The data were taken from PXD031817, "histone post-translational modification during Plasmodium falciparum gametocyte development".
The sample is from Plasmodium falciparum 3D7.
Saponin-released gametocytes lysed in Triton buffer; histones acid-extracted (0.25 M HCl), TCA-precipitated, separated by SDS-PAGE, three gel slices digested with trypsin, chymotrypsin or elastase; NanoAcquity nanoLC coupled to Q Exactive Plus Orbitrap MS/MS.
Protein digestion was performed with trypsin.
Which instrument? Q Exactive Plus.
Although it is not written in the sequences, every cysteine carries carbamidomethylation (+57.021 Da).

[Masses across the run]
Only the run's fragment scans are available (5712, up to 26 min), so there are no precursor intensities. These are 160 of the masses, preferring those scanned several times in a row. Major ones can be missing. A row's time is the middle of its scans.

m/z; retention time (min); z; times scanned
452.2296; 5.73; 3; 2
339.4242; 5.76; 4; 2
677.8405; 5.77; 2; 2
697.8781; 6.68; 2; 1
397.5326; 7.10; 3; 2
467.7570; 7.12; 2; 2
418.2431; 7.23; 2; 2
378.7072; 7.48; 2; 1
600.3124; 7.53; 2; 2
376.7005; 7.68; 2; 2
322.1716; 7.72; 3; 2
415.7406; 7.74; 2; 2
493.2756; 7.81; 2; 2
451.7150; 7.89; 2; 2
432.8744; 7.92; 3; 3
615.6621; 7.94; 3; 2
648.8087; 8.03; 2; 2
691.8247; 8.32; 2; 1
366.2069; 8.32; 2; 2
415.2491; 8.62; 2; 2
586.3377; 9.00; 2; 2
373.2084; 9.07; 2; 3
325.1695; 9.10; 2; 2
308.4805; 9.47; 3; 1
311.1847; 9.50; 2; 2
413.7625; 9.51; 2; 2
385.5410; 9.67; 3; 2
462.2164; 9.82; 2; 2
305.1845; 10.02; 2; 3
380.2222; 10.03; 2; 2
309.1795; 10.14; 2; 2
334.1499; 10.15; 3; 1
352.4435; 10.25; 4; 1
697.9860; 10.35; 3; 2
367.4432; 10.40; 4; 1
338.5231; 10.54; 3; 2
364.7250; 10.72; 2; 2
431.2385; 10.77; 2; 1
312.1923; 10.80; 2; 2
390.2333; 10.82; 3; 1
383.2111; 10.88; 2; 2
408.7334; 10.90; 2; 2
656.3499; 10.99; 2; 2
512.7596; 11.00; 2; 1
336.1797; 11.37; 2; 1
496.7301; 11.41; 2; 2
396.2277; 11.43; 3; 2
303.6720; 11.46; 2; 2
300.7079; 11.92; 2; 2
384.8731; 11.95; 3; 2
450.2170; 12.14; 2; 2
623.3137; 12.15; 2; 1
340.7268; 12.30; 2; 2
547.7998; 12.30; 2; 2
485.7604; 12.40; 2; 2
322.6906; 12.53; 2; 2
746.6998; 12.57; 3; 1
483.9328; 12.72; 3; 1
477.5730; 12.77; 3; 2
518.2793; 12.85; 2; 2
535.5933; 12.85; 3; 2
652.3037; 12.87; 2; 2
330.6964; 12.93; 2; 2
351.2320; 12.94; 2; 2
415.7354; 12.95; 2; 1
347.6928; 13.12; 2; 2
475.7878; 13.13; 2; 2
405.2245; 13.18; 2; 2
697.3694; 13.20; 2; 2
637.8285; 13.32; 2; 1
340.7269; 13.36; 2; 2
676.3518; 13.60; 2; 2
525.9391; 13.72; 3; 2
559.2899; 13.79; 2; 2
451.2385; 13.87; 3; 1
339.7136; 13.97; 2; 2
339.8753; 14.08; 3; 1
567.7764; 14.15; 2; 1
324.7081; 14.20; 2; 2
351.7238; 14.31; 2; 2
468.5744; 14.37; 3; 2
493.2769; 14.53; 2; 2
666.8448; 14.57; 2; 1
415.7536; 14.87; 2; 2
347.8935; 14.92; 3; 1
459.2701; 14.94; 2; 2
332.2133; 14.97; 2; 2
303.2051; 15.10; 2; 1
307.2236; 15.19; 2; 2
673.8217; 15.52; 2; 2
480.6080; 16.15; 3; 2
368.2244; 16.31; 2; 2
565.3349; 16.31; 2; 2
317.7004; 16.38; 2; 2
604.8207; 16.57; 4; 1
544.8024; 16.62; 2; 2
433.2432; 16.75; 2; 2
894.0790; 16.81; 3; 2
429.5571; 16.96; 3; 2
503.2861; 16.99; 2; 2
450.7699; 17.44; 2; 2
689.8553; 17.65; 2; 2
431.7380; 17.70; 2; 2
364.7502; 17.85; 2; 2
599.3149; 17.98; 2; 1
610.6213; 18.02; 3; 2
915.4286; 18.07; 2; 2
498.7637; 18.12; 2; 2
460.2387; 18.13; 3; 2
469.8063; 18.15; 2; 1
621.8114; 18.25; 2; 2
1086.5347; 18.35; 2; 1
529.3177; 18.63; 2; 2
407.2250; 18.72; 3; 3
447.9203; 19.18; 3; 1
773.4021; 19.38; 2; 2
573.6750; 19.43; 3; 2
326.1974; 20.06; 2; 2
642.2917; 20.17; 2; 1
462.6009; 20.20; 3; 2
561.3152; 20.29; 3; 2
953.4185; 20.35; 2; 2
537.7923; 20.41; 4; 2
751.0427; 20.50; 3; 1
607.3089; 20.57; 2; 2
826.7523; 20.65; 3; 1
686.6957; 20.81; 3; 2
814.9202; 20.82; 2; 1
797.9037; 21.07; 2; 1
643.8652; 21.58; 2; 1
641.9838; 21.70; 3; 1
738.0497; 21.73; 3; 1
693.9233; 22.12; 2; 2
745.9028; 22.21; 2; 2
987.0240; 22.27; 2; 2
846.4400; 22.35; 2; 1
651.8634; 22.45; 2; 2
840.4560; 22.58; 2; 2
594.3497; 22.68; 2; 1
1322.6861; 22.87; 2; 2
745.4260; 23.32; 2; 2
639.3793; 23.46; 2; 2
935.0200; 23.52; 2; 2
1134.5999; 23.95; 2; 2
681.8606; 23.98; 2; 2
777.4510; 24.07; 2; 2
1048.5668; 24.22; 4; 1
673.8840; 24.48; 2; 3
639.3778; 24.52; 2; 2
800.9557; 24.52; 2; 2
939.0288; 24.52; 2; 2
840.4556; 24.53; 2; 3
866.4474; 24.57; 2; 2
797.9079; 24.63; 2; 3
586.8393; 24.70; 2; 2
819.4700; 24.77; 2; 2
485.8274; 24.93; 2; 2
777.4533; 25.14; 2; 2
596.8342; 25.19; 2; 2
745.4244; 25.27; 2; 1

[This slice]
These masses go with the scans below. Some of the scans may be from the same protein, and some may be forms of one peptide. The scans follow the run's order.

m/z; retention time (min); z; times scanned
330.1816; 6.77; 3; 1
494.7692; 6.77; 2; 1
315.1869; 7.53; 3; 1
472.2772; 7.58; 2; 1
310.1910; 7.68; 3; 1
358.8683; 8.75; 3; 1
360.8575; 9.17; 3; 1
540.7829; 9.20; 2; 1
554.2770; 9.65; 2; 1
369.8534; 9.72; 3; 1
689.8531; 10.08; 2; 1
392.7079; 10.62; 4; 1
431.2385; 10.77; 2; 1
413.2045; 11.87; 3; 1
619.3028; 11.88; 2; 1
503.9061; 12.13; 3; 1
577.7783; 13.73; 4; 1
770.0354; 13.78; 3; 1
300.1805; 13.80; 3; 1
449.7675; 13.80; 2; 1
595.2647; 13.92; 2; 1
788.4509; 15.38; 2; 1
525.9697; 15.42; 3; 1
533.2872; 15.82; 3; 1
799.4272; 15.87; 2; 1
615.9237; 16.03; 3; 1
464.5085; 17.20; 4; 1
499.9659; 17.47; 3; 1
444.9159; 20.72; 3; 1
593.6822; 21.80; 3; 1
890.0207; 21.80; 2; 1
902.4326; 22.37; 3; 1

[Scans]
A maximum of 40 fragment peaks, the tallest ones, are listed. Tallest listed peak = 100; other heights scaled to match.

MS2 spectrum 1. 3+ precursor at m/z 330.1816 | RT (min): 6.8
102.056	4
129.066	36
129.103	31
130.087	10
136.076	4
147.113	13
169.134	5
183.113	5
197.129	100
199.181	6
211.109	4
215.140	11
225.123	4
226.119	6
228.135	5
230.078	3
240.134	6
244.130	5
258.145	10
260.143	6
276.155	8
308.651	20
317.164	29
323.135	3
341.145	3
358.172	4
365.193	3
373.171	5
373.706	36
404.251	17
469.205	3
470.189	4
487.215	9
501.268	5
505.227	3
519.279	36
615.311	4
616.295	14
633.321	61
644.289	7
Interpretation: EIINDKEK 99%
From: V-type proton ATPase subunit a, putative (PF3D7_0806800, Q8IAQ8)
Peak assignments: 147.11 -> y1, 276.16 -> y2, 404.25 -> y3, 519.28 -> y4, 260.14 -> y4^2, 633.32 -> y5, 317.16 -> y5^2, 373.71 -> y6^2, 129.10 -> y1-18, 130.09 -> y1-17, 258.15 -> y2-18, 501.27 -> y4-18, 615.31 -> y5-18, 616.30 -> y5-17, 308.65 -> y5-17^2, 365.19 -> y6-17^2, 225.12 -> b2-18, 102.06 -> a1, 215.14 -> a2, 228.14 -> IN internal, 230.08 -> ND internal, 244.13 -> DK internal, 358.17 -> NDK internal, 373.17 -> DKE internal, 487.22 -> NDKE internal

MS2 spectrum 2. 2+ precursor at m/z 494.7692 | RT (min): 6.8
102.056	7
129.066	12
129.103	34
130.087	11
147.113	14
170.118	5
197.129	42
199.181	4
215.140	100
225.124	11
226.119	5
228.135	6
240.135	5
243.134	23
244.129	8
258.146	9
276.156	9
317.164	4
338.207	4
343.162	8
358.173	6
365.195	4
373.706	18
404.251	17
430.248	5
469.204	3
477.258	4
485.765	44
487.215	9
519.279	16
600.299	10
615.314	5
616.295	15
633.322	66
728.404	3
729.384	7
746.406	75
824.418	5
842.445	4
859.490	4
The same neutral mass as scan 1, in a different charge state and at about the same time. Recurring here: that scan's y1, y2, y3, y4, y5, y5^2 and y6^2.
Interpretation: EIINDKEK 99%
From: V-type proton ATPase subunit a, putative (PF3D7_0806800, Q8IAQ8)
Peak assignments: 147.11 -> y1, 276.16 -> y2, 404.25 -> y3, 519.28 -> y4, 633.32 -> y5, 317.16 -> y5^2, 746.41 -> y6, 373.71 -> y6^2, 859.49 -> y7, 430.25 -> y7^2, 243.13 -> b2, 129.10 -> y1-18, 130.09 -> y1-17, 258.15 -> y2-18, 615.31 -> y5-18, 616.30 -> y5-17, 729.38 -> y6-17, 365.20 -> y6-17^2, 225.12 -> b2-18, 338.21 -> b3-18, 824.42 -> b7-18, 102.06 -> a1, 215.14 -> a2, 485.77 -> precursor-18^2, 228.14 -> IN internal, 244.13 -> DK internal, 343.16 -> IND internal, 358.17 -> NDK internal, 487.22 -> NDKE internal

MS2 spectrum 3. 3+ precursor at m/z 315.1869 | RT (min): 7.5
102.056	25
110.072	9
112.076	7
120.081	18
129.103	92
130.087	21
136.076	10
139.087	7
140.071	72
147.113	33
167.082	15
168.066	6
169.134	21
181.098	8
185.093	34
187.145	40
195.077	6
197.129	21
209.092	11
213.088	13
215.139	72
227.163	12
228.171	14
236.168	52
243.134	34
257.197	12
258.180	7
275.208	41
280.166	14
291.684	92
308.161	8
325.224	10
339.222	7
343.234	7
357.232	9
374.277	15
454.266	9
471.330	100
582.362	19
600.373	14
Interpretation: ETLEPVKK 99%
From: Endoplasmic reticulum chaperone BIP (PF3D7_0917900, Q8I2X4)
Peak assignments: 147.11 -> y1, 275.21 -> y2, 374.28 -> y3, 471.33 -> y4, 236.17 -> y4^2, 600.37 -> y5, 357.23 -> y6^2, 129.10 -> y1-18, 130.09 -> y1-17, 257.20 -> y2-18, 258.18 -> y2-17, 582.36 -> y5-18, 291.68 -> y5-18^2, 213.09 -> b2-18, 102.06 -> a1, 169.13 -> PV-28 internal, 187.15 -> TL-28 internal, 197.13 -> PV internal, 215.14 -> TL internal, 228.17 -> VK internal, 243.13 -> LE internal, 325.22 -> PVK internal, 454.27 -> EPVK internal

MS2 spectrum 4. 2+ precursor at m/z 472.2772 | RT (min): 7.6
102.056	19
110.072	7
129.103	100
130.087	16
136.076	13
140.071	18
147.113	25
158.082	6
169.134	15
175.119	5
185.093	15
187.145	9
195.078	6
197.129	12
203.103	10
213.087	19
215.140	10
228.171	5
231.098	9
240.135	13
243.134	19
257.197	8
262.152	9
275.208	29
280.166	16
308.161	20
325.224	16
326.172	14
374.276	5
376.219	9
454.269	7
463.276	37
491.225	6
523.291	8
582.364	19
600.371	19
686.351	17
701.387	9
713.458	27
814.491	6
The same neutral mass as scan 3, at another charge and at about the same time. Shared peaks include scan 3's y1, y2, y3 and y5.
Interpretation: ETLEPVKK 99%
From: Endoplasmic reticulum chaperone BIP (PF3D7_0917900, Q8I2X4)
Peak assignments: 147.11 -> y1, 275.21 -> y2, 374.28 -> y3, 600.37 -> y5, 713.46 -> y6, 231.10 -> b2, 129.10 -> y1-18, 130.09 -> y1-17, 257.20 -> y2-18, 582.36 -> y5-18, 213.09 -> b2-18, 326.17 -> b3-18, 102.06 -> a1, 203.10 -> a2, 463.28 -> precursor-18^2, 169.13 -> PV-28 internal, 187.15 -> TL-28 internal, 197.13 -> PV internal, 215.14 -> TL internal, 228.17 -> VK internal, 243.13 -> LE internal, 325.22 -> PVK internal, 454.27 -> EPVK internal

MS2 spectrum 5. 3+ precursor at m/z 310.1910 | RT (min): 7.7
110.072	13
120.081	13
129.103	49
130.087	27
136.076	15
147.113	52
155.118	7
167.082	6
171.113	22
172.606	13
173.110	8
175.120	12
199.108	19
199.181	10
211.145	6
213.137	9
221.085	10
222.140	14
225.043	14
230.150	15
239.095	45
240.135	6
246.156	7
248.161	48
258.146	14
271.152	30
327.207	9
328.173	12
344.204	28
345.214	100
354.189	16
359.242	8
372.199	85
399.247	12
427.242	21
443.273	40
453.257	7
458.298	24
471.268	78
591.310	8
Interpretation: RNTVIPTK 99%
From: Endoplasmic reticulum chaperone BIP (PF3D7_0917900, Q8I2X4)
Peak assignments: 147.11 -> y1, 248.16 -> y2, 345.21 -> y3, 173.11 -> y3^2, 458.30 -> y4, 271.15 -> b2, 372.20 -> b3, 471.27 -> b4, 129.10 -> y1-18, 130.09 -> y1-17, 230.15 -> y2-18, 327.21 -> y3-18, 354.19 -> b3-18, 453.26 -> b4-18, 344.20 -> a3, 443.27 -> a4, 171.11 -> PT-28 internal, 199.11 -> PT internal, 211.15 -> IP internal

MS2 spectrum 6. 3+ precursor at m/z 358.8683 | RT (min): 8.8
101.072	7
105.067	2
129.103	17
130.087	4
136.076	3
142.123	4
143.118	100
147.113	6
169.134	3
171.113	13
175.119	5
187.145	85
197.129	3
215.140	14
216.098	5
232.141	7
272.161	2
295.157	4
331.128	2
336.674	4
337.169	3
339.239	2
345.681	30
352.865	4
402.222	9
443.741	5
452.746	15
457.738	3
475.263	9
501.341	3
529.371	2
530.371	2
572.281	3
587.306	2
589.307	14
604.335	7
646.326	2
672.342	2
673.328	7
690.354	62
Interpretation: GITITNDKGR 99%
From: Endoplasmic reticulum chaperone BIP (PF3D7_0917900, Q8I2X4)
Peak assignments: 175.12 -> y1, 232.14 -> y2, 475.26 -> y4, 589.31 -> y5, 295.16 -> y5^2, 690.35 -> y6, 345.68 -> y6^2, 402.22 -> y7^2, 452.75 -> y8^2, 171.11 -> b2, 272.16 -> b3, 572.28 -> y5-17, 672.34 -> y6-18, 673.33 -> y6-17, 336.67 -> y6-18^2, 337.17 -> y6-17^2, 443.74 -> y8-18^2, 143.12 -> a2, 352.87 -> precursor-18^3, 187.15 -> IT-28 internal, 197.13 -> IT-18 internal, 215.14 -> IT internal, 216.10 -> TN internal, 331.13 -> TND internal

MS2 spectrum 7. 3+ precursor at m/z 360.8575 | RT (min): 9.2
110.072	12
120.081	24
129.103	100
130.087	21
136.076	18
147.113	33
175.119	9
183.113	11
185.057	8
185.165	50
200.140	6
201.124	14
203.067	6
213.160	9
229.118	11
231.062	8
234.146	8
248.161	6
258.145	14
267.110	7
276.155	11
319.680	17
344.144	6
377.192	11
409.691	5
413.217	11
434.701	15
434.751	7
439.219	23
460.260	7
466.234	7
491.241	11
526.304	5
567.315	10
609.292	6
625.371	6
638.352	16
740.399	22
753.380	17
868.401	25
Interpretation: VLDDAKYEK 99%
From: Endoplasmic reticulum chaperone BIP (PF3D7_0917900, Q8I2X4)
Peak assignments: 147.11 -> y1, 276.16 -> y2, 439.22 -> y3, 567.32 -> y4, 638.35 -> y5, 319.68 -> y5^2, 753.38 -> y6, 377.19 -> y6^2, 868.40 -> y7, 213.16 -> b2, 129.10 -> y1-18, 130.09 -> y1-17, 258.15 -> y2-18, 185.17 -> a2, 200.14 -> AK internal, 201.12 -> LD-28 internal, 203.07 -> DD-28 internal, 229.12 -> LD internal, 231.06 -> DD internal, 344.14 -> LDD internal, 136.08 -> immonium Y

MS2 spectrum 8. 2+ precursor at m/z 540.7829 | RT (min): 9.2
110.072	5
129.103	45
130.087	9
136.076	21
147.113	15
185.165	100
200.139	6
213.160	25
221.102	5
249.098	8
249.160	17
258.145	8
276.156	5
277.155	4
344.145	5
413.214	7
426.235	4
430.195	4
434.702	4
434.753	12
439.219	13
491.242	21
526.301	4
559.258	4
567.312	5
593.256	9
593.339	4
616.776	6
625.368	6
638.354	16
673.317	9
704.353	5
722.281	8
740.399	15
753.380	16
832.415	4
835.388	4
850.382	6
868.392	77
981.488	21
Same neutral mass as scan 7, in a different charge state and at about the same time. Shared peaks include that scan's b2, y1, y2, y3, y4, y5, y6 and y7.
Interpretation: VLDDAKYEK 99%
From: Endoplasmic reticulum chaperone BIP (PF3D7_0917900, Q8I2X4)
Peak assignments: 147.11 -> y1, 276.16 -> y2, 439.22 -> y3, 567.31 -> y4, 638.35 -> y5, 753.38 -> y6, 868.39 -> y7, 434.70 -> y7^2, 981.49 -> y8, 491.24 -> y8^2, 213.16 -> b2, 129.10 -> y1-18, 130.09 -> y1-17, 258.15 -> y2-18, 850.38 -> y7-18, 185.17 -> a2, 200.14 -> AK internal, 344.15 -> LDD internal, 430.20 -> DDAK internal, 136.08 -> immonium Y

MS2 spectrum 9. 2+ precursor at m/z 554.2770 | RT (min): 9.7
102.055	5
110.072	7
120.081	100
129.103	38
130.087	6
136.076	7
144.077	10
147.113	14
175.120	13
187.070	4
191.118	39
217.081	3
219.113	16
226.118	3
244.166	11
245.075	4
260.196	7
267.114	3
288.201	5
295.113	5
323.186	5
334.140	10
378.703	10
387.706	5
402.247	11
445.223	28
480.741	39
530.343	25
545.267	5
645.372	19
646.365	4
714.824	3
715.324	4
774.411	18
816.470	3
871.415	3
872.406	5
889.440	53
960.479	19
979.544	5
Interpretation: FADEDKNLR 99%
From: Endoplasmic reticulum chaperone BIP (PF3D7_0917900, Q8I2X4)
Peak assignments: 175.12 -> y1, 288.20 -> y2, 402.25 -> y3, 530.34 -> y4, 645.37 -> y5, 323.19 -> y5^2, 774.41 -> y6, 387.71 -> y6^2, 889.44 -> y7, 445.22 -> y7^2, 960.48 -> y8, 480.74 -> y8^2, 219.11 -> b2, 334.14 -> b3, 378.70 -> y6-18^2, 872.41 -> y7-17, 191.12 -> a2, 545.27 -> precursor-18^2, 187.07 -> AD internal, 217.08 -> DE-28 internal, 245.08 -> DE internal, 102.06 -> immonium E, 120.08 -> immonium F

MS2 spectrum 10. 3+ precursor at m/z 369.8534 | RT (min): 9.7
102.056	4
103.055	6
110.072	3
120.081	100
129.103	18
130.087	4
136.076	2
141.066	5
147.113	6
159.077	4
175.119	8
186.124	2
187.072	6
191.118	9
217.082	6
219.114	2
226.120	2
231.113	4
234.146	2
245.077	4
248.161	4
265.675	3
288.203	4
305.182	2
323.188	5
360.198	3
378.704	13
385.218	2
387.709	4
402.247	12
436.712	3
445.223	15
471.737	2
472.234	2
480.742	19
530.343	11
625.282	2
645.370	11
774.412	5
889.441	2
The same neutral mass as scan 9, at another charge and at about the same time. Shared peaks include scan 9's y4, y5, y5^2, y6, y6^2, y7, y7^2 and y8^2.
Interpretation: FADEDKNLR 99%
From: Endoplasmic reticulum chaperone BIP (PF3D7_0917900, Q8I2X4)
Peak assignments: 175.12 -> y1, 288.20 -> y2, 402.25 -> y3, 530.34 -> y4, 265.68 -> y4^2, 645.37 -> y5, 323.19 -> y5^2, 774.41 -> y6, 387.71 -> y6^2, 889.44 -> y7, 445.22 -> y7^2, 480.74 -> y8^2, 219.11 -> b2, 385.22 -> y3-17, 378.70 -> y6-18^2, 436.71 -> y7-17^2, 471.74 -> y8-18^2, 191.12 -> a2, 159.08 -> AD-28 internal, 187.07 -> AD internal, 217.08 -> DE-28 internal, 245.08 -> DE internal, 102.06 -> immonium E, 120.08 -> immonium F

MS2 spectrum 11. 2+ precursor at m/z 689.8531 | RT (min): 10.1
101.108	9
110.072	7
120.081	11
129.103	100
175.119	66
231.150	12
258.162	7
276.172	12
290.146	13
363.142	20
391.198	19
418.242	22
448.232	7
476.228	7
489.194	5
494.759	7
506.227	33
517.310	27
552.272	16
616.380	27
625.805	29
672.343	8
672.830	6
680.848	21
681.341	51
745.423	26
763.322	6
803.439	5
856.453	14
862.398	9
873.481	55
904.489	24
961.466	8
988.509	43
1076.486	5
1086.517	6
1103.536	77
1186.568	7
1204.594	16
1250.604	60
Interpretation: KFDDQEVVKDR 99%
From: Endoplasmic reticulum chaperone BIP (PF3D7_0917900, Q8I2X4)
Peak assignments: 175.12 -> y1, 290.15 -> y2, 418.24 -> y3, 517.31 -> y4, 616.38 -> y5, 745.42 -> y6, 873.48 -> y7, 988.51 -> y8, 494.76 -> y8^2, 1103.54 -> y9, 552.27 -> y9^2, 1250.60 -> y10, 625.81 -> y10^2, 276.17 -> b2, 391.20 -> b3, 506.23 -> b4, 763.32 -> b6, 862.40 -> b7, 961.47 -> b8, 1204.59 -> b10, 856.45 -> y7-17, 1086.52 -> y9-17, 258.16 -> b2-18, 489.19 -> b4-17, 1186.57 -> b10-18, 101.11 -> a1, 680.85 -> precursor-18^2, 681.34 -> precursor-17^2, 120.08 -> immonium F

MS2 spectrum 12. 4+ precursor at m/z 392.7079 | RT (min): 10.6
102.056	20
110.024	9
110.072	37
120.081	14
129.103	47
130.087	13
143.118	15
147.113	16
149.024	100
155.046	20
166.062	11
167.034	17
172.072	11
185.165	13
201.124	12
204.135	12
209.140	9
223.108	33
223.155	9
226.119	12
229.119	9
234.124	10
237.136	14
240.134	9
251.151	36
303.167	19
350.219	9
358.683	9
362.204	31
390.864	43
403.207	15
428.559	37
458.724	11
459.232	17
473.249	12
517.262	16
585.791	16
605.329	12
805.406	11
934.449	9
Interpretation: NGILHVEAEDKGTGK 99%
From: Endoplasmic reticulum chaperone BIP (PF3D7_0917900, Q8I2X4)
Peak assignments: 147.11 -> y1, 204.14 -> y2, 362.20 -> y4, 605.33 -> y6, 303.17 -> y6^2, 805.41 -> y8, 403.21 -> y8^2, 934.45 -> y9, 517.26 -> y10^2, 585.79 -> y11^2, 390.86 -> y11^3, 428.56 -> y12^3, 172.07 -> b2, 129.10 -> y1-18, 130.09 -> y1-17, 358.68 -> y7-18^2, 458.72 -> y9-18^2, 155.05 -> b2-17, 473.25 -> b9-18^2, 201.12 -> VE-28 internal, 209.14 -> HV-28 internal, 223.16 -> LH-28 internal, 229.12 -> VE internal, 237.14 -> HV internal, 251.15 -> LH internal, 350.22 -> LHV internal, 102.06 -> immonium E, 110.07 -> immonium H

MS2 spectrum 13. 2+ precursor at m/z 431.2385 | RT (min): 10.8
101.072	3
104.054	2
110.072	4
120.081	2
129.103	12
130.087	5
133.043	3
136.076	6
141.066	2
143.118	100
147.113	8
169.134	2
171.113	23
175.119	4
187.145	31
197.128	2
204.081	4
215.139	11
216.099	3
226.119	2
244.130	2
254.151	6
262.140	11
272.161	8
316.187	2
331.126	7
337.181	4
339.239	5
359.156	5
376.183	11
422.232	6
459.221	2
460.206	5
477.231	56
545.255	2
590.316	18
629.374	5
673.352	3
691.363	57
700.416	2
Compared with scan 6, this peptide measures about 213.12 Da lighter. Recurring here: that scan's b2 and b3. Shifted by that mass: that scan's y4 to 262.14 (y2 here), y5 to 376.18 (y3 here), y6 to 477.23 (y4 here).
Interpretation: GITITNDK 99%
From: Endoplasmic reticulum chaperone BIP (PF3D7_0917900, Q8I2X4)
Peak assignments: 147.11 -> y1, 262.14 -> y2, 376.18 -> y3, 477.23 -> y4, 590.32 -> y5, 691.36 -> y6, 171.11 -> b2, 272.16 -> b3, 129.10 -> y1-18, 130.09 -> y1-17, 244.13 -> y2-18, 359.16 -> y3-17, 459.22 -> y4-18, 460.21 -> y4-17, 673.35 -> y6-18, 337.18 -> y6-18^2, 254.15 -> b3-18, 143.12 -> a2, 422.23 -> precursor-18^2, 187.15 -> IT-28 internal, 197.13 -> IT-18 internal, 215.14 -> IT internal, 216.10 -> TN internal, 316.19 -> TIT internal, 331.13 -> TND internal

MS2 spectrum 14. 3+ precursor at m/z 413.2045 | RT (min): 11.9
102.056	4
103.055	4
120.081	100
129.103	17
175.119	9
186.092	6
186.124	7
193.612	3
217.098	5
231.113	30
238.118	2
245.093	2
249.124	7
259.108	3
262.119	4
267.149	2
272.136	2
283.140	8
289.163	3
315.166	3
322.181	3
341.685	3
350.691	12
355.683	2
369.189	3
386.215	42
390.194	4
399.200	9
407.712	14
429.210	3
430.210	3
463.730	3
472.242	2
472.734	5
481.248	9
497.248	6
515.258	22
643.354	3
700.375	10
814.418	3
Interpretation: EFFNGKEPNR 99%
From: Endoplasmic reticulum chaperone BIP (PF3D7_0917900, Q8I2X4)
Peak assignments: 175.12 -> y1, 289.16 -> y2, 386.22 -> y3, 193.61 -> y3^2, 515.26 -> y4, 643.35 -> y5, 322.18 -> y5^2, 700.38 -> y6, 350.69 -> y6^2, 814.42 -> y7, 407.71 -> y7^2, 481.25 -> y8^2, 272.14 -> y2-17, 369.19 -> y3-17, 497.25 -> y4-18, 341.69 -> y6-18^2, 399.20 -> y7-17^2, 472.24 -> y8-18^2, 472.73 -> y8-17^2, 259.11 -> b2-18, 102.06 -> a1, 249.12 -> a2, 186.12 -> GK internal, 262.12 -> FN internal, 315.17 -> GKE internal, 429.21 -> NGKE internal, 120.08 -> immonium F

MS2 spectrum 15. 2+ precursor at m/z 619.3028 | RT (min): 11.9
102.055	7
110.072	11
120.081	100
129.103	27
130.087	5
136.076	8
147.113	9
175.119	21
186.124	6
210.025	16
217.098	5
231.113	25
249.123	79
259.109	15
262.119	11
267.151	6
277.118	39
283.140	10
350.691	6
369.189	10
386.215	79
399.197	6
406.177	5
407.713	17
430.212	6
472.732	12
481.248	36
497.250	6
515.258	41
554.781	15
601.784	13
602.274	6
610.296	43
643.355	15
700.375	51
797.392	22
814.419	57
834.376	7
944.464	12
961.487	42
Same neutral mass as scan 14, in a different charge state and at about the same time. Recurring here: that scan's y3, y4, y5, y6, y6^2, y7, y7^2 and y8^2.
Interpretation: EFFNGKEPNR 99%
From: Endoplasmic reticulum chaperone BIP (PF3D7_0917900, Q8I2X4)
Peak assignments: 175.12 -> y1, 386.22 -> y3, 515.26 -> y4, 643.36 -> y5, 700.38 -> y6, 350.69 -> y6^2, 814.42 -> y7, 407.71 -> y7^2, 961.49 -> y8, 481.25 -> y8^2, 554.78 -> y9^2, 277.12 -> b2, 369.19 -> y3-17, 497.25 -> y4-18, 797.39 -> y7-17, 399.20 -> y7-17^2, 944.46 -> y8-17, 472.73 -> y8-17^2, 259.11 -> b2-18, 406.18 -> b3-18, 834.38 -> b7-18, 102.06 -> a1, 249.12 -> a2, 610.30 -> precursor-18^2, 186.12 -> GK internal, 262.12 -> FN internal, 120.08 -> immonium F

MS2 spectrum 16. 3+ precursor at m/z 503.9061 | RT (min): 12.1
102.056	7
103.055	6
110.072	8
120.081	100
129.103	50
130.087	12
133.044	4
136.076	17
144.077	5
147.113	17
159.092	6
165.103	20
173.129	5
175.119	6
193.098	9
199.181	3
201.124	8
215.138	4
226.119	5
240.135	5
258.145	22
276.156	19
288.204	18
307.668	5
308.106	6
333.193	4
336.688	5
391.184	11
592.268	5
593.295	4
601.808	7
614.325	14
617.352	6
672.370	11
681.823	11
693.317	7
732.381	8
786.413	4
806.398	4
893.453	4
Interpretation: FCNNNKDLIDEK 99%
From: V-type proton ATPase subunit a, putative (PF3D7_0806800, Q8IAQ8)
Peak assignments: 147.11 -> y1, 276.16 -> y2, 391.18 -> y3, 617.35 -> y5, 732.38 -> y6, 601.81 -> y10^2, 681.82 -> y11^2, 308.11 -> b2, 129.10 -> y1-18, 130.09 -> y1-17, 258.15 -> y2-18, 593.30 -> y10-17^2, 102.06 -> immonium E, 120.08 -> immonium F, 133.04 -> immonium C(cam)

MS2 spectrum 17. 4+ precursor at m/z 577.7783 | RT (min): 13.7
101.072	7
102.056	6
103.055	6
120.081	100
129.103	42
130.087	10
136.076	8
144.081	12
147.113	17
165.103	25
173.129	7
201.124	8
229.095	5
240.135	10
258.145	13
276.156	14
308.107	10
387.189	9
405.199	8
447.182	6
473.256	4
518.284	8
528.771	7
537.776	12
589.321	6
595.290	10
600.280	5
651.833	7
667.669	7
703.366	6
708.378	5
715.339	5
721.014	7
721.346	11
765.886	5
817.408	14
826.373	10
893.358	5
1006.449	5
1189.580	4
Relative to scan 16, the neutral mass is about 798.39 Da heavier. Recurring here: scan 16's b2, y1 and y2. Shifted by that mass: that scan's y3 to 1189.58 (y10 here).
Interpretation: FCNNNKDLIDEKNNAIEEK 99%
From: V-type proton ATPase subunit a, putative (PF3D7_0806800, Q8IAQ8)
Peak assignments: 147.11 -> y1, 276.16 -> y2, 405.20 -> y3, 518.28 -> y4, 589.32 -> y5, 703.37 -> y6, 817.41 -> y7, 473.26 -> y8^2, 537.78 -> y9^2, 1189.58 -> y10, 595.29 -> y10^2, 651.83 -> y11^2, 708.38 -> y12^2, 765.89 -> y13^2, 667.67 -> y17^3, 721.01 -> y18^3, 308.11 -> b2, 893.36 -> b7, 447.18 -> b7^2, 1006.45 -> b8, 129.10 -> y1-18, 130.09 -> y1-17, 258.15 -> y2-18, 387.19 -> y3-18, 528.77 -> y9-18^2, 229.10 -> NN internal, 102.06 -> immonium E, 120.08 -> immonium F, 721.35 -> y18^3 M+1

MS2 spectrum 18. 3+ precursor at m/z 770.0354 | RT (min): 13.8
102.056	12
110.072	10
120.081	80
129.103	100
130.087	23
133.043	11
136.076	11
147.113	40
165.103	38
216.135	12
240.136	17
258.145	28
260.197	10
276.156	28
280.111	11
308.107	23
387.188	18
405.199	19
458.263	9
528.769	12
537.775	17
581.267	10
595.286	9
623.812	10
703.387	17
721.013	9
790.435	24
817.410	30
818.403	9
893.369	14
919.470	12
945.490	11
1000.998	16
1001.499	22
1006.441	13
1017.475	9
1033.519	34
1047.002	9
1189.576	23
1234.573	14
The same neutral mass as scan 17, in a different charge state and at about the same time. Recurring here: that scan's y1, y2, y3, y7, y9^2, y10, y10^2 and y18^3.
Interpretation: FCNNNKDLIDEKNNAIEEK 99%
From: V-type proton ATPase subunit a, putative (PF3D7_0806800, Q8IAQ8)
Peak assignments: 147.11 -> y1, 276.16 -> y2, 405.20 -> y3, 817.41 -> y7, 945.49 -> y8, 537.78 -> y9^2, 1189.58 -> y10, 595.29 -> y10^2, 1001.00 -> y17^2, 721.01 -> y18^3, 308.11 -> b2, 893.37 -> b7, 1006.44 -> b8, 1234.57 -> b10, 129.10 -> y1-18, 130.09 -> y1-17, 258.15 -> y2-18, 387.19 -> y3-18, 528.77 -> y9-18^2, 280.11 -> a2, 102.06 -> immonium E, 120.08 -> immonium F, 133.04 -> immonium C(cam), 1001.50 -> y17^2 M+1

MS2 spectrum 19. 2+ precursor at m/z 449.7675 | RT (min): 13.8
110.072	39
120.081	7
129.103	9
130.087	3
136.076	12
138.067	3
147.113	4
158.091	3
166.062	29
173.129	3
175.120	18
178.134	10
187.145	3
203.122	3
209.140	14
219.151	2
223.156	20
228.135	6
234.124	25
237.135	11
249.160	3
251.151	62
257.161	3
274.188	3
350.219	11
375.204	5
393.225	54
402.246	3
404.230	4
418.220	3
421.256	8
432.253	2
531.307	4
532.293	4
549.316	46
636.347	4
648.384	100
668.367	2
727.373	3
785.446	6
Interpretation: LHVQFVR 99%
From: V-type proton ATPase subunit a, putative (PF3D7_0806800, Q8IAQ8)
Peak assignments: 175.12 -> y1, 274.19 -> y2, 421.26 -> y3, 549.32 -> y4, 648.38 -> y5, 785.45 -> y6, 393.23 -> y6^2, 251.15 -> b2, 350.22 -> b3, 158.09 -> y1-17, 257.16 -> y2-17, 404.23 -> y3-17, 531.31 -> y4-18, 532.29 -> y4-17, 223.16 -> a2, 209.14 -> HV-28 internal, 228.14 -> VQ internal, 237.14 -> HV internal, 375.20 -> VQF internal, 110.07 -> immonium H, 120.08 -> immonium F

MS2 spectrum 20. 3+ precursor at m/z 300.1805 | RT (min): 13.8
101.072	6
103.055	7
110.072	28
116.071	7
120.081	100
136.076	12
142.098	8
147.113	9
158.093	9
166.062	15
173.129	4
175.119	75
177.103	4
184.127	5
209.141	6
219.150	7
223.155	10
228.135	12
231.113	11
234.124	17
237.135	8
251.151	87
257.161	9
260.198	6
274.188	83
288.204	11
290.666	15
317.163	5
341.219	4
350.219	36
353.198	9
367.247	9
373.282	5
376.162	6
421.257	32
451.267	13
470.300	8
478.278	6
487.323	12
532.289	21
The same neutral mass as scan 19, in a different charge state and at about the same time. The peaks in common include scan 19's b2, b3, y1, y2 and y3.
Interpretation: LHVQFVR 95%
From: V-type proton ATPase subunit a, putative (PF3D7_0806800, Q8IAQ8)
Peak assignments: 175.12 -> y1, 274.19 -> y2, 421.26 -> y3, 251.15 -> b2, 350.22 -> b3, 478.28 -> b4, 158.09 -> y1-17, 257.16 -> y2-17, 532.29 -> y4-17, 223.16 -> a2, 209.14 -> HV-28 internal, 228.14 -> VQ internal, 237.14 -> HV internal, 101.07 -> immonium Q, 110.07 -> immonium H, 120.08 -> immonium F

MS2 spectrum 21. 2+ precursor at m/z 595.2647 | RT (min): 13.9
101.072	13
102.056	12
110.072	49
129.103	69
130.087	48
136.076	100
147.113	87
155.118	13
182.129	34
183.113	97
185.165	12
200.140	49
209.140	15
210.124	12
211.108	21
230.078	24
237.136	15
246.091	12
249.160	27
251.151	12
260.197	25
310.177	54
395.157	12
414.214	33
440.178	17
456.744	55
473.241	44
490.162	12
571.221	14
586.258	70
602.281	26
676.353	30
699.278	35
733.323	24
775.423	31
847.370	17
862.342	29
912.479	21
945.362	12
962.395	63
Interpretation: QVDNMEYYK 99%
From: V-type proton ATPase subunit a, putative (PF3D7_0806800, Q8IAQ8)
Peak assignments: 147.11 -> y1, 310.18 -> y2, 473.24 -> y3, 602.28 -> y4, 733.32 -> y5, 847.37 -> y6, 962.40 -> y7, 129.10 -> y1-18, 130.09 -> y1-17, 945.36 -> y7-17, 210.12 -> b2-18, 211.11 -> b2-17, 440.18 -> b4-17, 571.22 -> b5-17, 699.28 -> b6-18, 862.34 -> b7-18, 101.07 -> a1, 200.14 -> a2, 586.26 -> precursor-18^2, 230.08 -> DN internal, 246.09 -> NM internal, 490.16 -> DNME internal, 102.06 -> immonium E, 136.08 -> immonium Y

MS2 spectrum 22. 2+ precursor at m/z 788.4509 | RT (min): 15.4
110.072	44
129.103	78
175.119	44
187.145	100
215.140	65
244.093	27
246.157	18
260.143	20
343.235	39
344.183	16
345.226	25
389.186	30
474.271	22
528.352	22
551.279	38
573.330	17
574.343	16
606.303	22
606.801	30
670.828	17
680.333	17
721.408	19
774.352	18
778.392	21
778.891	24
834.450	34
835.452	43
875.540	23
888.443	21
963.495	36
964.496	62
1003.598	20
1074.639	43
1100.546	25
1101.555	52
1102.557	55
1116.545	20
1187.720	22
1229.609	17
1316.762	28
Interpretation: MKEIAQSFLGKPVK 99%
From: Endoplasmic reticulum chaperone BIP (PF3D7_0917900, Q8I2X4)
Peak assignments: 343.24 -> y3, 528.35 -> y5, 875.54 -> y8, 1003.60 -> y9, 1074.64 -> y10, 1187.72 -> y11, 1316.76 -> y12, 260.14 -> b2, 389.19 -> b3, 129.10 -> y1-18

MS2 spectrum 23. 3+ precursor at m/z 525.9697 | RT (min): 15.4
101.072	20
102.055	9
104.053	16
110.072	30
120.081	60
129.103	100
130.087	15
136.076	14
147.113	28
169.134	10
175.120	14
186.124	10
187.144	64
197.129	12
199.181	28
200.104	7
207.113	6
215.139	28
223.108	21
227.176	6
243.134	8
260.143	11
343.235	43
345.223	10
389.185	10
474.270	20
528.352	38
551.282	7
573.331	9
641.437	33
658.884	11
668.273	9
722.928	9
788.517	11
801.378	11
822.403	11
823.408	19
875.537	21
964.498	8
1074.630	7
Same neutral mass as scan 22, in a different charge state and at about the same time. The peaks in common include that scan's b2, b3, y3, y5, y8 and y10.
Interpretation: MKEIAQSFLGKPVK 99%
From: Endoplasmic reticulum chaperone BIP (PF3D7_0917900, Q8I2X4)
Peak assignments: 147.11 -> y1, 343.24 -> y3, 528.35 -> y5, 641.44 -> y6, 875.54 -> y8, 1074.63 -> y10, 658.88 -> y12^2, 722.93 -> y13^2, 260.14 -> b2, 389.19 -> b3, 129.10 -> y1-18, 130.09 -> y1-17, 101.07 -> immonium Q, 102.06 -> immonium E, 104.05 -> immonium M, 120.08 -> immonium F

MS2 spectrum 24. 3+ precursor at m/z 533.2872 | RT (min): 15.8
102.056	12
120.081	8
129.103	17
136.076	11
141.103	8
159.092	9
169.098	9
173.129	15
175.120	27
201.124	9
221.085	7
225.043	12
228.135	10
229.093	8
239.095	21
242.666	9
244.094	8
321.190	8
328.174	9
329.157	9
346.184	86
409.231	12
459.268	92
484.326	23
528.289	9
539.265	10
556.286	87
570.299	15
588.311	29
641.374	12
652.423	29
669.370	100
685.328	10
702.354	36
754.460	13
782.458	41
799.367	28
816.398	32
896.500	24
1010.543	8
Interpretation: NGRVEILNNELGNR 99%
From: Endoplasmic reticulum chaperone BIP (PF3D7_0917900, Q8I2X4)
Peak assignments: 175.12 -> y1, 346.18 -> y3, 459.27 -> y4, 588.31 -> y5, 702.35 -> y6, 816.40 -> y7, 328.17 -> b3, 556.29 -> b5, 669.37 -> b6, 782.46 -> b7, 896.50 -> b8, 1010.54 -> b9, 570.30 -> b10^2, 329.16 -> y3-17, 685.33 -> y6-17, 799.37 -> y7-17, 409.23 -> b4-18, 528.29 -> a5, 641.37 -> a6, 754.46 -> a7, 228.14 -> LN internal, 229.09 -> NN internal, 244.09 -> NE internal, 102.06 -> immonium E

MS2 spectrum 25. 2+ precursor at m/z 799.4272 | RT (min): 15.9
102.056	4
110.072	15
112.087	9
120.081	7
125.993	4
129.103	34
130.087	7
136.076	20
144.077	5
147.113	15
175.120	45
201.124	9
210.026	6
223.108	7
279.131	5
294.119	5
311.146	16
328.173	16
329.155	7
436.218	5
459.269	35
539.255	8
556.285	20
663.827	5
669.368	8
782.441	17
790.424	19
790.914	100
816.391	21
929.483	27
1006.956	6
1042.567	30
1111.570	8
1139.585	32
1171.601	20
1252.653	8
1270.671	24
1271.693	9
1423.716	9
The same neutral mass as scan 24, in a different charge state and at about the same time. Recurring here: that scan's b3, b5, b6, b7, y1, y4 and y7.
Interpretation: NGRVEILNNELGNR 99%
From: Endoplasmic reticulum chaperone BIP (PF3D7_0917900, Q8I2X4)
Peak assignments: 175.12 -> y1, 459.27 -> y4, 816.39 -> y7, 929.48 -> y8, 1042.57 -> y9, 1171.60 -> y10, 1270.67 -> y11, 328.17 -> b3, 556.29 -> b5, 669.37 -> b6, 782.44 -> b7, 1139.59 -> b10, 1252.65 -> b11, 1423.72 -> b13, 329.16 -> y3-17, 311.15 -> b3-17, 539.26 -> b5-17, 144.08 -> a2, 790.42 -> precursor-18^2, 790.91 -> precursor-17^2, 102.06 -> immonium E, 112.09 -> immonium R-17

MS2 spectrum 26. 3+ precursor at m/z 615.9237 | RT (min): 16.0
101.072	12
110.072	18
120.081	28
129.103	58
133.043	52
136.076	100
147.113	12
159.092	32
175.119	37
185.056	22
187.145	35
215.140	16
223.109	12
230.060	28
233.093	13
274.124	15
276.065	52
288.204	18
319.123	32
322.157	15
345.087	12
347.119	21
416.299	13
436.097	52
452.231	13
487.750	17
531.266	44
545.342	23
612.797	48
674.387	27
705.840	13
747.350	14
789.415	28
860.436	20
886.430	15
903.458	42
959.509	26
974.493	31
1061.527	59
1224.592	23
Interpretation: CDCWYSANDEEKIR 99%
From: V-type proton ATPase subunit a, putative (PF3D7_0806800, Q8IAQ8)
Peak assignments: 175.12 -> y1, 288.20 -> y2, 416.30 -> y3, 545.34 -> y4, 674.39 -> y5, 789.42 -> y6, 903.46 -> y7, 452.23 -> y7^2, 974.49 -> y8, 487.75 -> y8^2, 1061.53 -> y9, 531.27 -> y9^2, 1224.59 -> y10, 612.80 -> y10^2, 705.84 -> y11^2, 276.07 -> b2, 436.10 -> b3, 886.43 -> y7-17, 133.04 -> a1, 319.12 -> CW-28 internal, 347.12 -> CW internal, 136.08 -> immonium Y, 159.09 -> immonium W

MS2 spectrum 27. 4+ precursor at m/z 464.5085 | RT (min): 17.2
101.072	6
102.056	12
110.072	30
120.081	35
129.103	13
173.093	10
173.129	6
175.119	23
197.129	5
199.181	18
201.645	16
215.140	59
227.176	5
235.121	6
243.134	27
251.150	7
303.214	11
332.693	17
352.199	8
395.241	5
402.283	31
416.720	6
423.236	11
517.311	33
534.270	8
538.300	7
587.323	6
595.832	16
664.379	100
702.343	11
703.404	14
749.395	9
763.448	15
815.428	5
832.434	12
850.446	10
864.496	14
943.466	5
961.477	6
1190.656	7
Interpretation: LEATLHPTQTVFDVKR 99%
From: Endoplasmic reticulum chaperone BIP (PF3D7_0917900, Q8I2X4)
Peak assignments: 175.12 -> y1, 303.21 -> y2, 402.28 -> y3, 201.65 -> y3^2, 517.31 -> y4, 664.38 -> y5, 332.69 -> y5^2, 763.45 -> y6, 864.50 -> y7, 1190.66 -> y10, 595.83 -> y10^2, 538.30 -> y14^3, 243.13 -> b2, 587.32 -> b11-18^2, 832.43 -> b15-17^2, 215.14 -> a2, 173.09 -> AT internal, 235.12 -> HP internal, 251.15 -> LH internal, 352.20 -> TLH internal, 423.24 -> ATLH internal, 101.07 -> immonium Q, 102.06 -> immonium E, 110.07 -> immonium H, 120.08 -> immonium F

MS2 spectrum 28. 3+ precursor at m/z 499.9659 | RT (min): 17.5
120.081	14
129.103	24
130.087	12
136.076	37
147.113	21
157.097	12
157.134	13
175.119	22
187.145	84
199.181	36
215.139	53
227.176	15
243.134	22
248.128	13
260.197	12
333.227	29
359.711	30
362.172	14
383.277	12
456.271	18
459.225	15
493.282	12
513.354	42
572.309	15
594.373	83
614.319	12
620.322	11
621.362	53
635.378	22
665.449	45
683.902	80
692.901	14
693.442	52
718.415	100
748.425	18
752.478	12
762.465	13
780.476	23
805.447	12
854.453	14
Interpretation: ILRPNVSPPTYIK 99%
From: V-type proton ATPase subunit a, putative (PF3D7_0806800, Q8IAQ8)
Peak assignments: 147.11 -> y1, 260.20 -> y2, 621.36 -> y5, 718.42 -> y6, 359.71 -> y6^2, 805.45 -> y7, 692.90 -> y12^2, 227.18 -> b2, 383.28 -> b3, 594.37 -> b5, 693.44 -> b6, 780.48 -> b7, 129.10 -> y1-18, 130.09 -> y1-17, 683.90 -> y12-18^2, 762.47 -> b7-18, 199.18 -> a2, 665.45 -> a6, 752.48 -> a7, 362.17 -> PTY internal, 459.23 -> PPTY internal, 572.31 -> PPTYI internal, 136.08 -> immonium Y

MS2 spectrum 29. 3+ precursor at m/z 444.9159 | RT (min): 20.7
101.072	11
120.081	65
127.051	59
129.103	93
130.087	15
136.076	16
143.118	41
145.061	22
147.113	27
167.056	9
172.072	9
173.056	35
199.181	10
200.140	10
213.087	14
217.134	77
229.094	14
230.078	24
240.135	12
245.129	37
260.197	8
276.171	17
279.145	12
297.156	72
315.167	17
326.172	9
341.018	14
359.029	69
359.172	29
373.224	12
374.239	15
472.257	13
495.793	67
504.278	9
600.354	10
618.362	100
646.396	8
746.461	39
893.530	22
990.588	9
Interpretation: GDGIPFKPFNIK 99%
From: V-type proton ATPase subunit a, putative (PF3D7_0806800, Q8IAQ8)
Peak assignments: 147.11 -> y1, 260.20 -> y2, 374.24 -> y3, 618.36 -> y5, 746.46 -> y6, 893.53 -> y7, 990.59 -> y8, 495.79 -> y8^2, 173.06 -> b2, 230.08 -> b3, 129.10 -> y1-18, 130.09 -> y1-17, 504.28 -> y4-17, 145.06 -> a2, 359.17 -> PFN internal, 373.22 -> PFK internal, 472.26 -> PFNI internal, 120.08 -> immonium F

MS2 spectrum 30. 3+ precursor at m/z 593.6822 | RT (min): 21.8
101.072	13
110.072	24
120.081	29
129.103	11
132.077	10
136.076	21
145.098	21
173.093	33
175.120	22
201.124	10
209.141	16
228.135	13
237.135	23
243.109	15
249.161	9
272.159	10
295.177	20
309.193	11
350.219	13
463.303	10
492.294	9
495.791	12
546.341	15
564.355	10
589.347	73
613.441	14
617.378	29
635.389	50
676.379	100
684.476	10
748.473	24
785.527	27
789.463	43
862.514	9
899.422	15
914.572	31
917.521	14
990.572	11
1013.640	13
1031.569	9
Interpretation: HVILTALNQLSPGFIR 99%
From: V-type proton ATPase subunit a, putative (PF3D7_0806800, Q8IAQ8)
Peak assignments: 175.12 -> y1, 492.29 -> y4, 589.35 -> y5, 295.18 -> y5^2, 676.38 -> y6, 789.46 -> y7, 917.52 -> y8, 1031.57 -> y9, 237.14 -> b2, 350.22 -> b3, 463.30 -> b4, 564.36 -> b5, 635.39 -> b6, 748.47 -> b7, 862.51 -> b8, 990.57 -> b9, 495.79 -> b9^2, 546.34 -> b5-18, 617.38 -> b6-18, 309.19 -> b6-18^2, 209.14 -> a2, 145.10 -> TA-28 internal, 173.09 -> TA internal, 201.12 -> LS internal, 228.14 -> LN internal, 243.11 -> NQ internal, 101.07 -> immonium Q, 110.07 -> immonium H, 120.08 -> immonium F

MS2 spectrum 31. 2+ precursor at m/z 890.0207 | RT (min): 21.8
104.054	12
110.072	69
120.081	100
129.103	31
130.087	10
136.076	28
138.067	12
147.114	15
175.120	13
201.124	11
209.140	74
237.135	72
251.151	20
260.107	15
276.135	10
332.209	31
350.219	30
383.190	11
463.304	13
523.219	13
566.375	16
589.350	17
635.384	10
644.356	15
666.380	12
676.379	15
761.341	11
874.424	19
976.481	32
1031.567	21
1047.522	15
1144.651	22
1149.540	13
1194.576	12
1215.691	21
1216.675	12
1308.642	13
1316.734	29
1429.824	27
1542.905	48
Same neutral mass as scan 30, in a different charge state and at about the same time. Shared peaks include that scan's b2, b3, b4, b6, y1, y5, y6 and y9.
Interpretation: HVILTALNQLSPGFIR 99%
From: V-type proton ATPase subunit a, putative (PF3D7_0806800, Q8IAQ8)
Peak assignments: 175.12 -> y1, 589.35 -> y5, 676.38 -> y6, 1031.57 -> y9, 1144.65 -> y10, 1215.69 -> y11, 1316.73 -> y12, 1429.82 -> y13, 1542.91 -> y14, 237.14 -> b2, 350.22 -> b3, 463.30 -> b4, 635.38 -> b6, 332.21 -> b3-18, 209.14 -> a2, 201.12 -> LS internal, 110.07 -> immonium H, 120.08 -> immonium F

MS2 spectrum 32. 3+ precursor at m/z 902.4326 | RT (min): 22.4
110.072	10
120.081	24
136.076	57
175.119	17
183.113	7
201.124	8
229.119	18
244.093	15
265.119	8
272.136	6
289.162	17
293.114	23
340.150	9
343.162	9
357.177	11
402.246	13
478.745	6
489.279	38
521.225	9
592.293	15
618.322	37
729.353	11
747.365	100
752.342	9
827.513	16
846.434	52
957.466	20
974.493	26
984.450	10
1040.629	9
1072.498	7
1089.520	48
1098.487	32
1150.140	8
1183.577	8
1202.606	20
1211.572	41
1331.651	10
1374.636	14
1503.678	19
Interpretation: IDNFLEHDNIYELDQVEESLNR 99%
From: V-type proton ATPase subunit a, putative (PF3D7_0806800, Q8IAQ8)
Peak assignments: 175.12 -> y1, 289.16 -> y2, 402.25 -> y3, 489.28 -> y4, 618.32 -> y5, 747.37 -> y6, 846.43 -> y7, 974.49 -> y8, 1089.52 -> y9, 1202.61 -> y10, 1331.65 -> y11, 229.12 -> b2, 343.16 -> b3, 984.45 -> b8, 1098.49 -> b9, 1211.57 -> b10, 1374.64 -> b11, 1503.68 -> b12, 752.34 -> b12^2, 272.14 -> y2-17, 729.35 -> y6-18, 957.47 -> y8-17, 478.75 -> y8-18^2, 1072.50 -> y9-17, 201.12 -> a2, 1183.58 -> a10, 244.09 -> DQ internal, 265.12 -> YE-28 internal, 293.11 -> YE internal, 357.18 -> LDQ internal, 521.23 -> YELD internal, 110.07 -> immonium H, 120.08 -> immonium F, 136.08 -> immonium Y

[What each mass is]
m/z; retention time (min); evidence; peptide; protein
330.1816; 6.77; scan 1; EIINDKEK; V-type proton ATPase subunit a, putative (Q8IAQ8)
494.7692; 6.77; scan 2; EIINDKEK; V-type proton ATPase subunit a, putative (Q8IAQ8)
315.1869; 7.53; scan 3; ETLEPVKK; Endoplasmic reticulum chaperone BIP (Q8I2X4)
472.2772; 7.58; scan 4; ETLEPVKK; Endoplasmic reticulum chaperone BIP (Q8I2X4)
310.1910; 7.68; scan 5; RNTVIPTK; Endoplasmic reticulum chaperone BIP (Q8I2X4)
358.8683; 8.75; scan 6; GITITNDKGR; Endoplasmic reticulum chaperone BIP (Q8I2X4)
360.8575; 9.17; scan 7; VLDDAKYEK; Endoplasmic reticulum chaperone BIP (Q8I2X4)
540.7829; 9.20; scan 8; VLDDAKYEK; Endoplasmic reticulum chaperone BIP (Q8I2X4)
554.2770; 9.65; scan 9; FADEDKNLR; Endoplasmic reticulum chaperone BIP (Q8I2X4)
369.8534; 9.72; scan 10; FADEDKNLR; Endoplasmic reticulum chaperone BIP (Q8I2X4)
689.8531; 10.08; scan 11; KFDDQEVVKDR; Endoplasmic reticulum chaperone BIP (Q8I2X4)
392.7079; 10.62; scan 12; NGILHVEAEDKGTGK; Endoplasmic reticulum chaperone BIP (Q8I2X4)
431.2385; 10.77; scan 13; GITITNDK; Endoplasmic reticulum chaperone BIP (Q8I2X4)
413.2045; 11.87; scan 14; EFFNGKEPNR; Endoplasmic reticulum chaperone BIP (Q8I2X4)
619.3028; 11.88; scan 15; EFFNGKEPNR; Endoplasmic reticulum chaperone BIP (Q8I2X4)
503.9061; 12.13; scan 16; FCNNNKDLIDEK; V-type proton ATPase subunit a, putative (Q8IAQ8)
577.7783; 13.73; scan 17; FCNNNKDLIDEKNNAIEEK; V-type proton ATPase subunit a, putative (Q8IAQ8)
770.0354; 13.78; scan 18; FCNNNKDLIDEKNNAIEEK; V-type proton ATPase subunit a, putative (Q8IAQ8)
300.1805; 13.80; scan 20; LHVQFVR; V-type proton ATPase subunit a, putative (Q8IAQ8)
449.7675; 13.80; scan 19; LHVQFVR; V-type proton ATPase subunit a, putative (Q8IAQ8)
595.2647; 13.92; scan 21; QVDNMEYYK; V-type proton ATPase subunit a, putative (Q8IAQ8)
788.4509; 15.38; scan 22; MKEIAQSFLGKPVK; Endoplasmic reticulum chaperone BIP (Q8I2X4)
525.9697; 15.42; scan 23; MKEIAQSFLGKPVK; Endoplasmic reticulum chaperone BIP (Q8I2X4)
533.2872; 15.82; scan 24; NGRVEILNNELGNR; Endoplasmic reticulum chaperone BIP (Q8I2X4)
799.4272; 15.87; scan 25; NGRVEILNNELGNR; Endoplasmic reticulum chaperone BIP (Q8I2X4)
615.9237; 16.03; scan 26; CDCWYSANDEEKIR; V-type proton ATPase subunit a, putative (Q8IAQ8)
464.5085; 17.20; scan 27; LEATLHPTQTVFDVKR; Endoplasmic reticulum chaperone BIP (Q8I2X4)
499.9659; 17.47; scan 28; ILRPNVSPPTYIK; V-type proton ATPase subunit a, putative (Q8IAQ8)
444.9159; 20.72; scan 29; GDGIPFKPFNIK; V-type proton ATPase subunit a, putative (Q8IAQ8)
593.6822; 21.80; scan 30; HVILTALNQLSPGFIR; V-type proton ATPase subunit a, putative (Q8IAQ8)
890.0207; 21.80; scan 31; HVILTALNQLSPGFIR; V-type proton ATPase subunit a, putative (Q8IAQ8)
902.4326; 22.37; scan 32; IDNFLEHDNIYELDQVEESLNR; V-type proton ATPase subunit a, putative (Q8IAQ8)

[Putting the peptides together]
- Scans 1, 2, 16, 17, 18, 19, 20, 21, 26, 28, 29, 30, 31 and 32: 10 peptides of V-type proton ATPase subunit a, putative (PF3D7_0806800, Q8IAQ8). These scans cover residues 82-145, 341-348, 405-418, 439-451, 569-577 and 1035-1046 of its 1053 residues.
- Scans 3, 4, 5, 6, 7, 8, 9, 10, 11, 12, 13, 14, 15, 22, 23, 24, 25 and 27: 12 peptides of Endoplasmic reticulum chaperone BIP (PF3D7_0917900, Q8I2X4). These scans cover residues 47-60, 81-96, 101-111, 151-164, 334-350, 374-383, 435-442, 502-516, 519-528 and 544-552 of its 652 residues.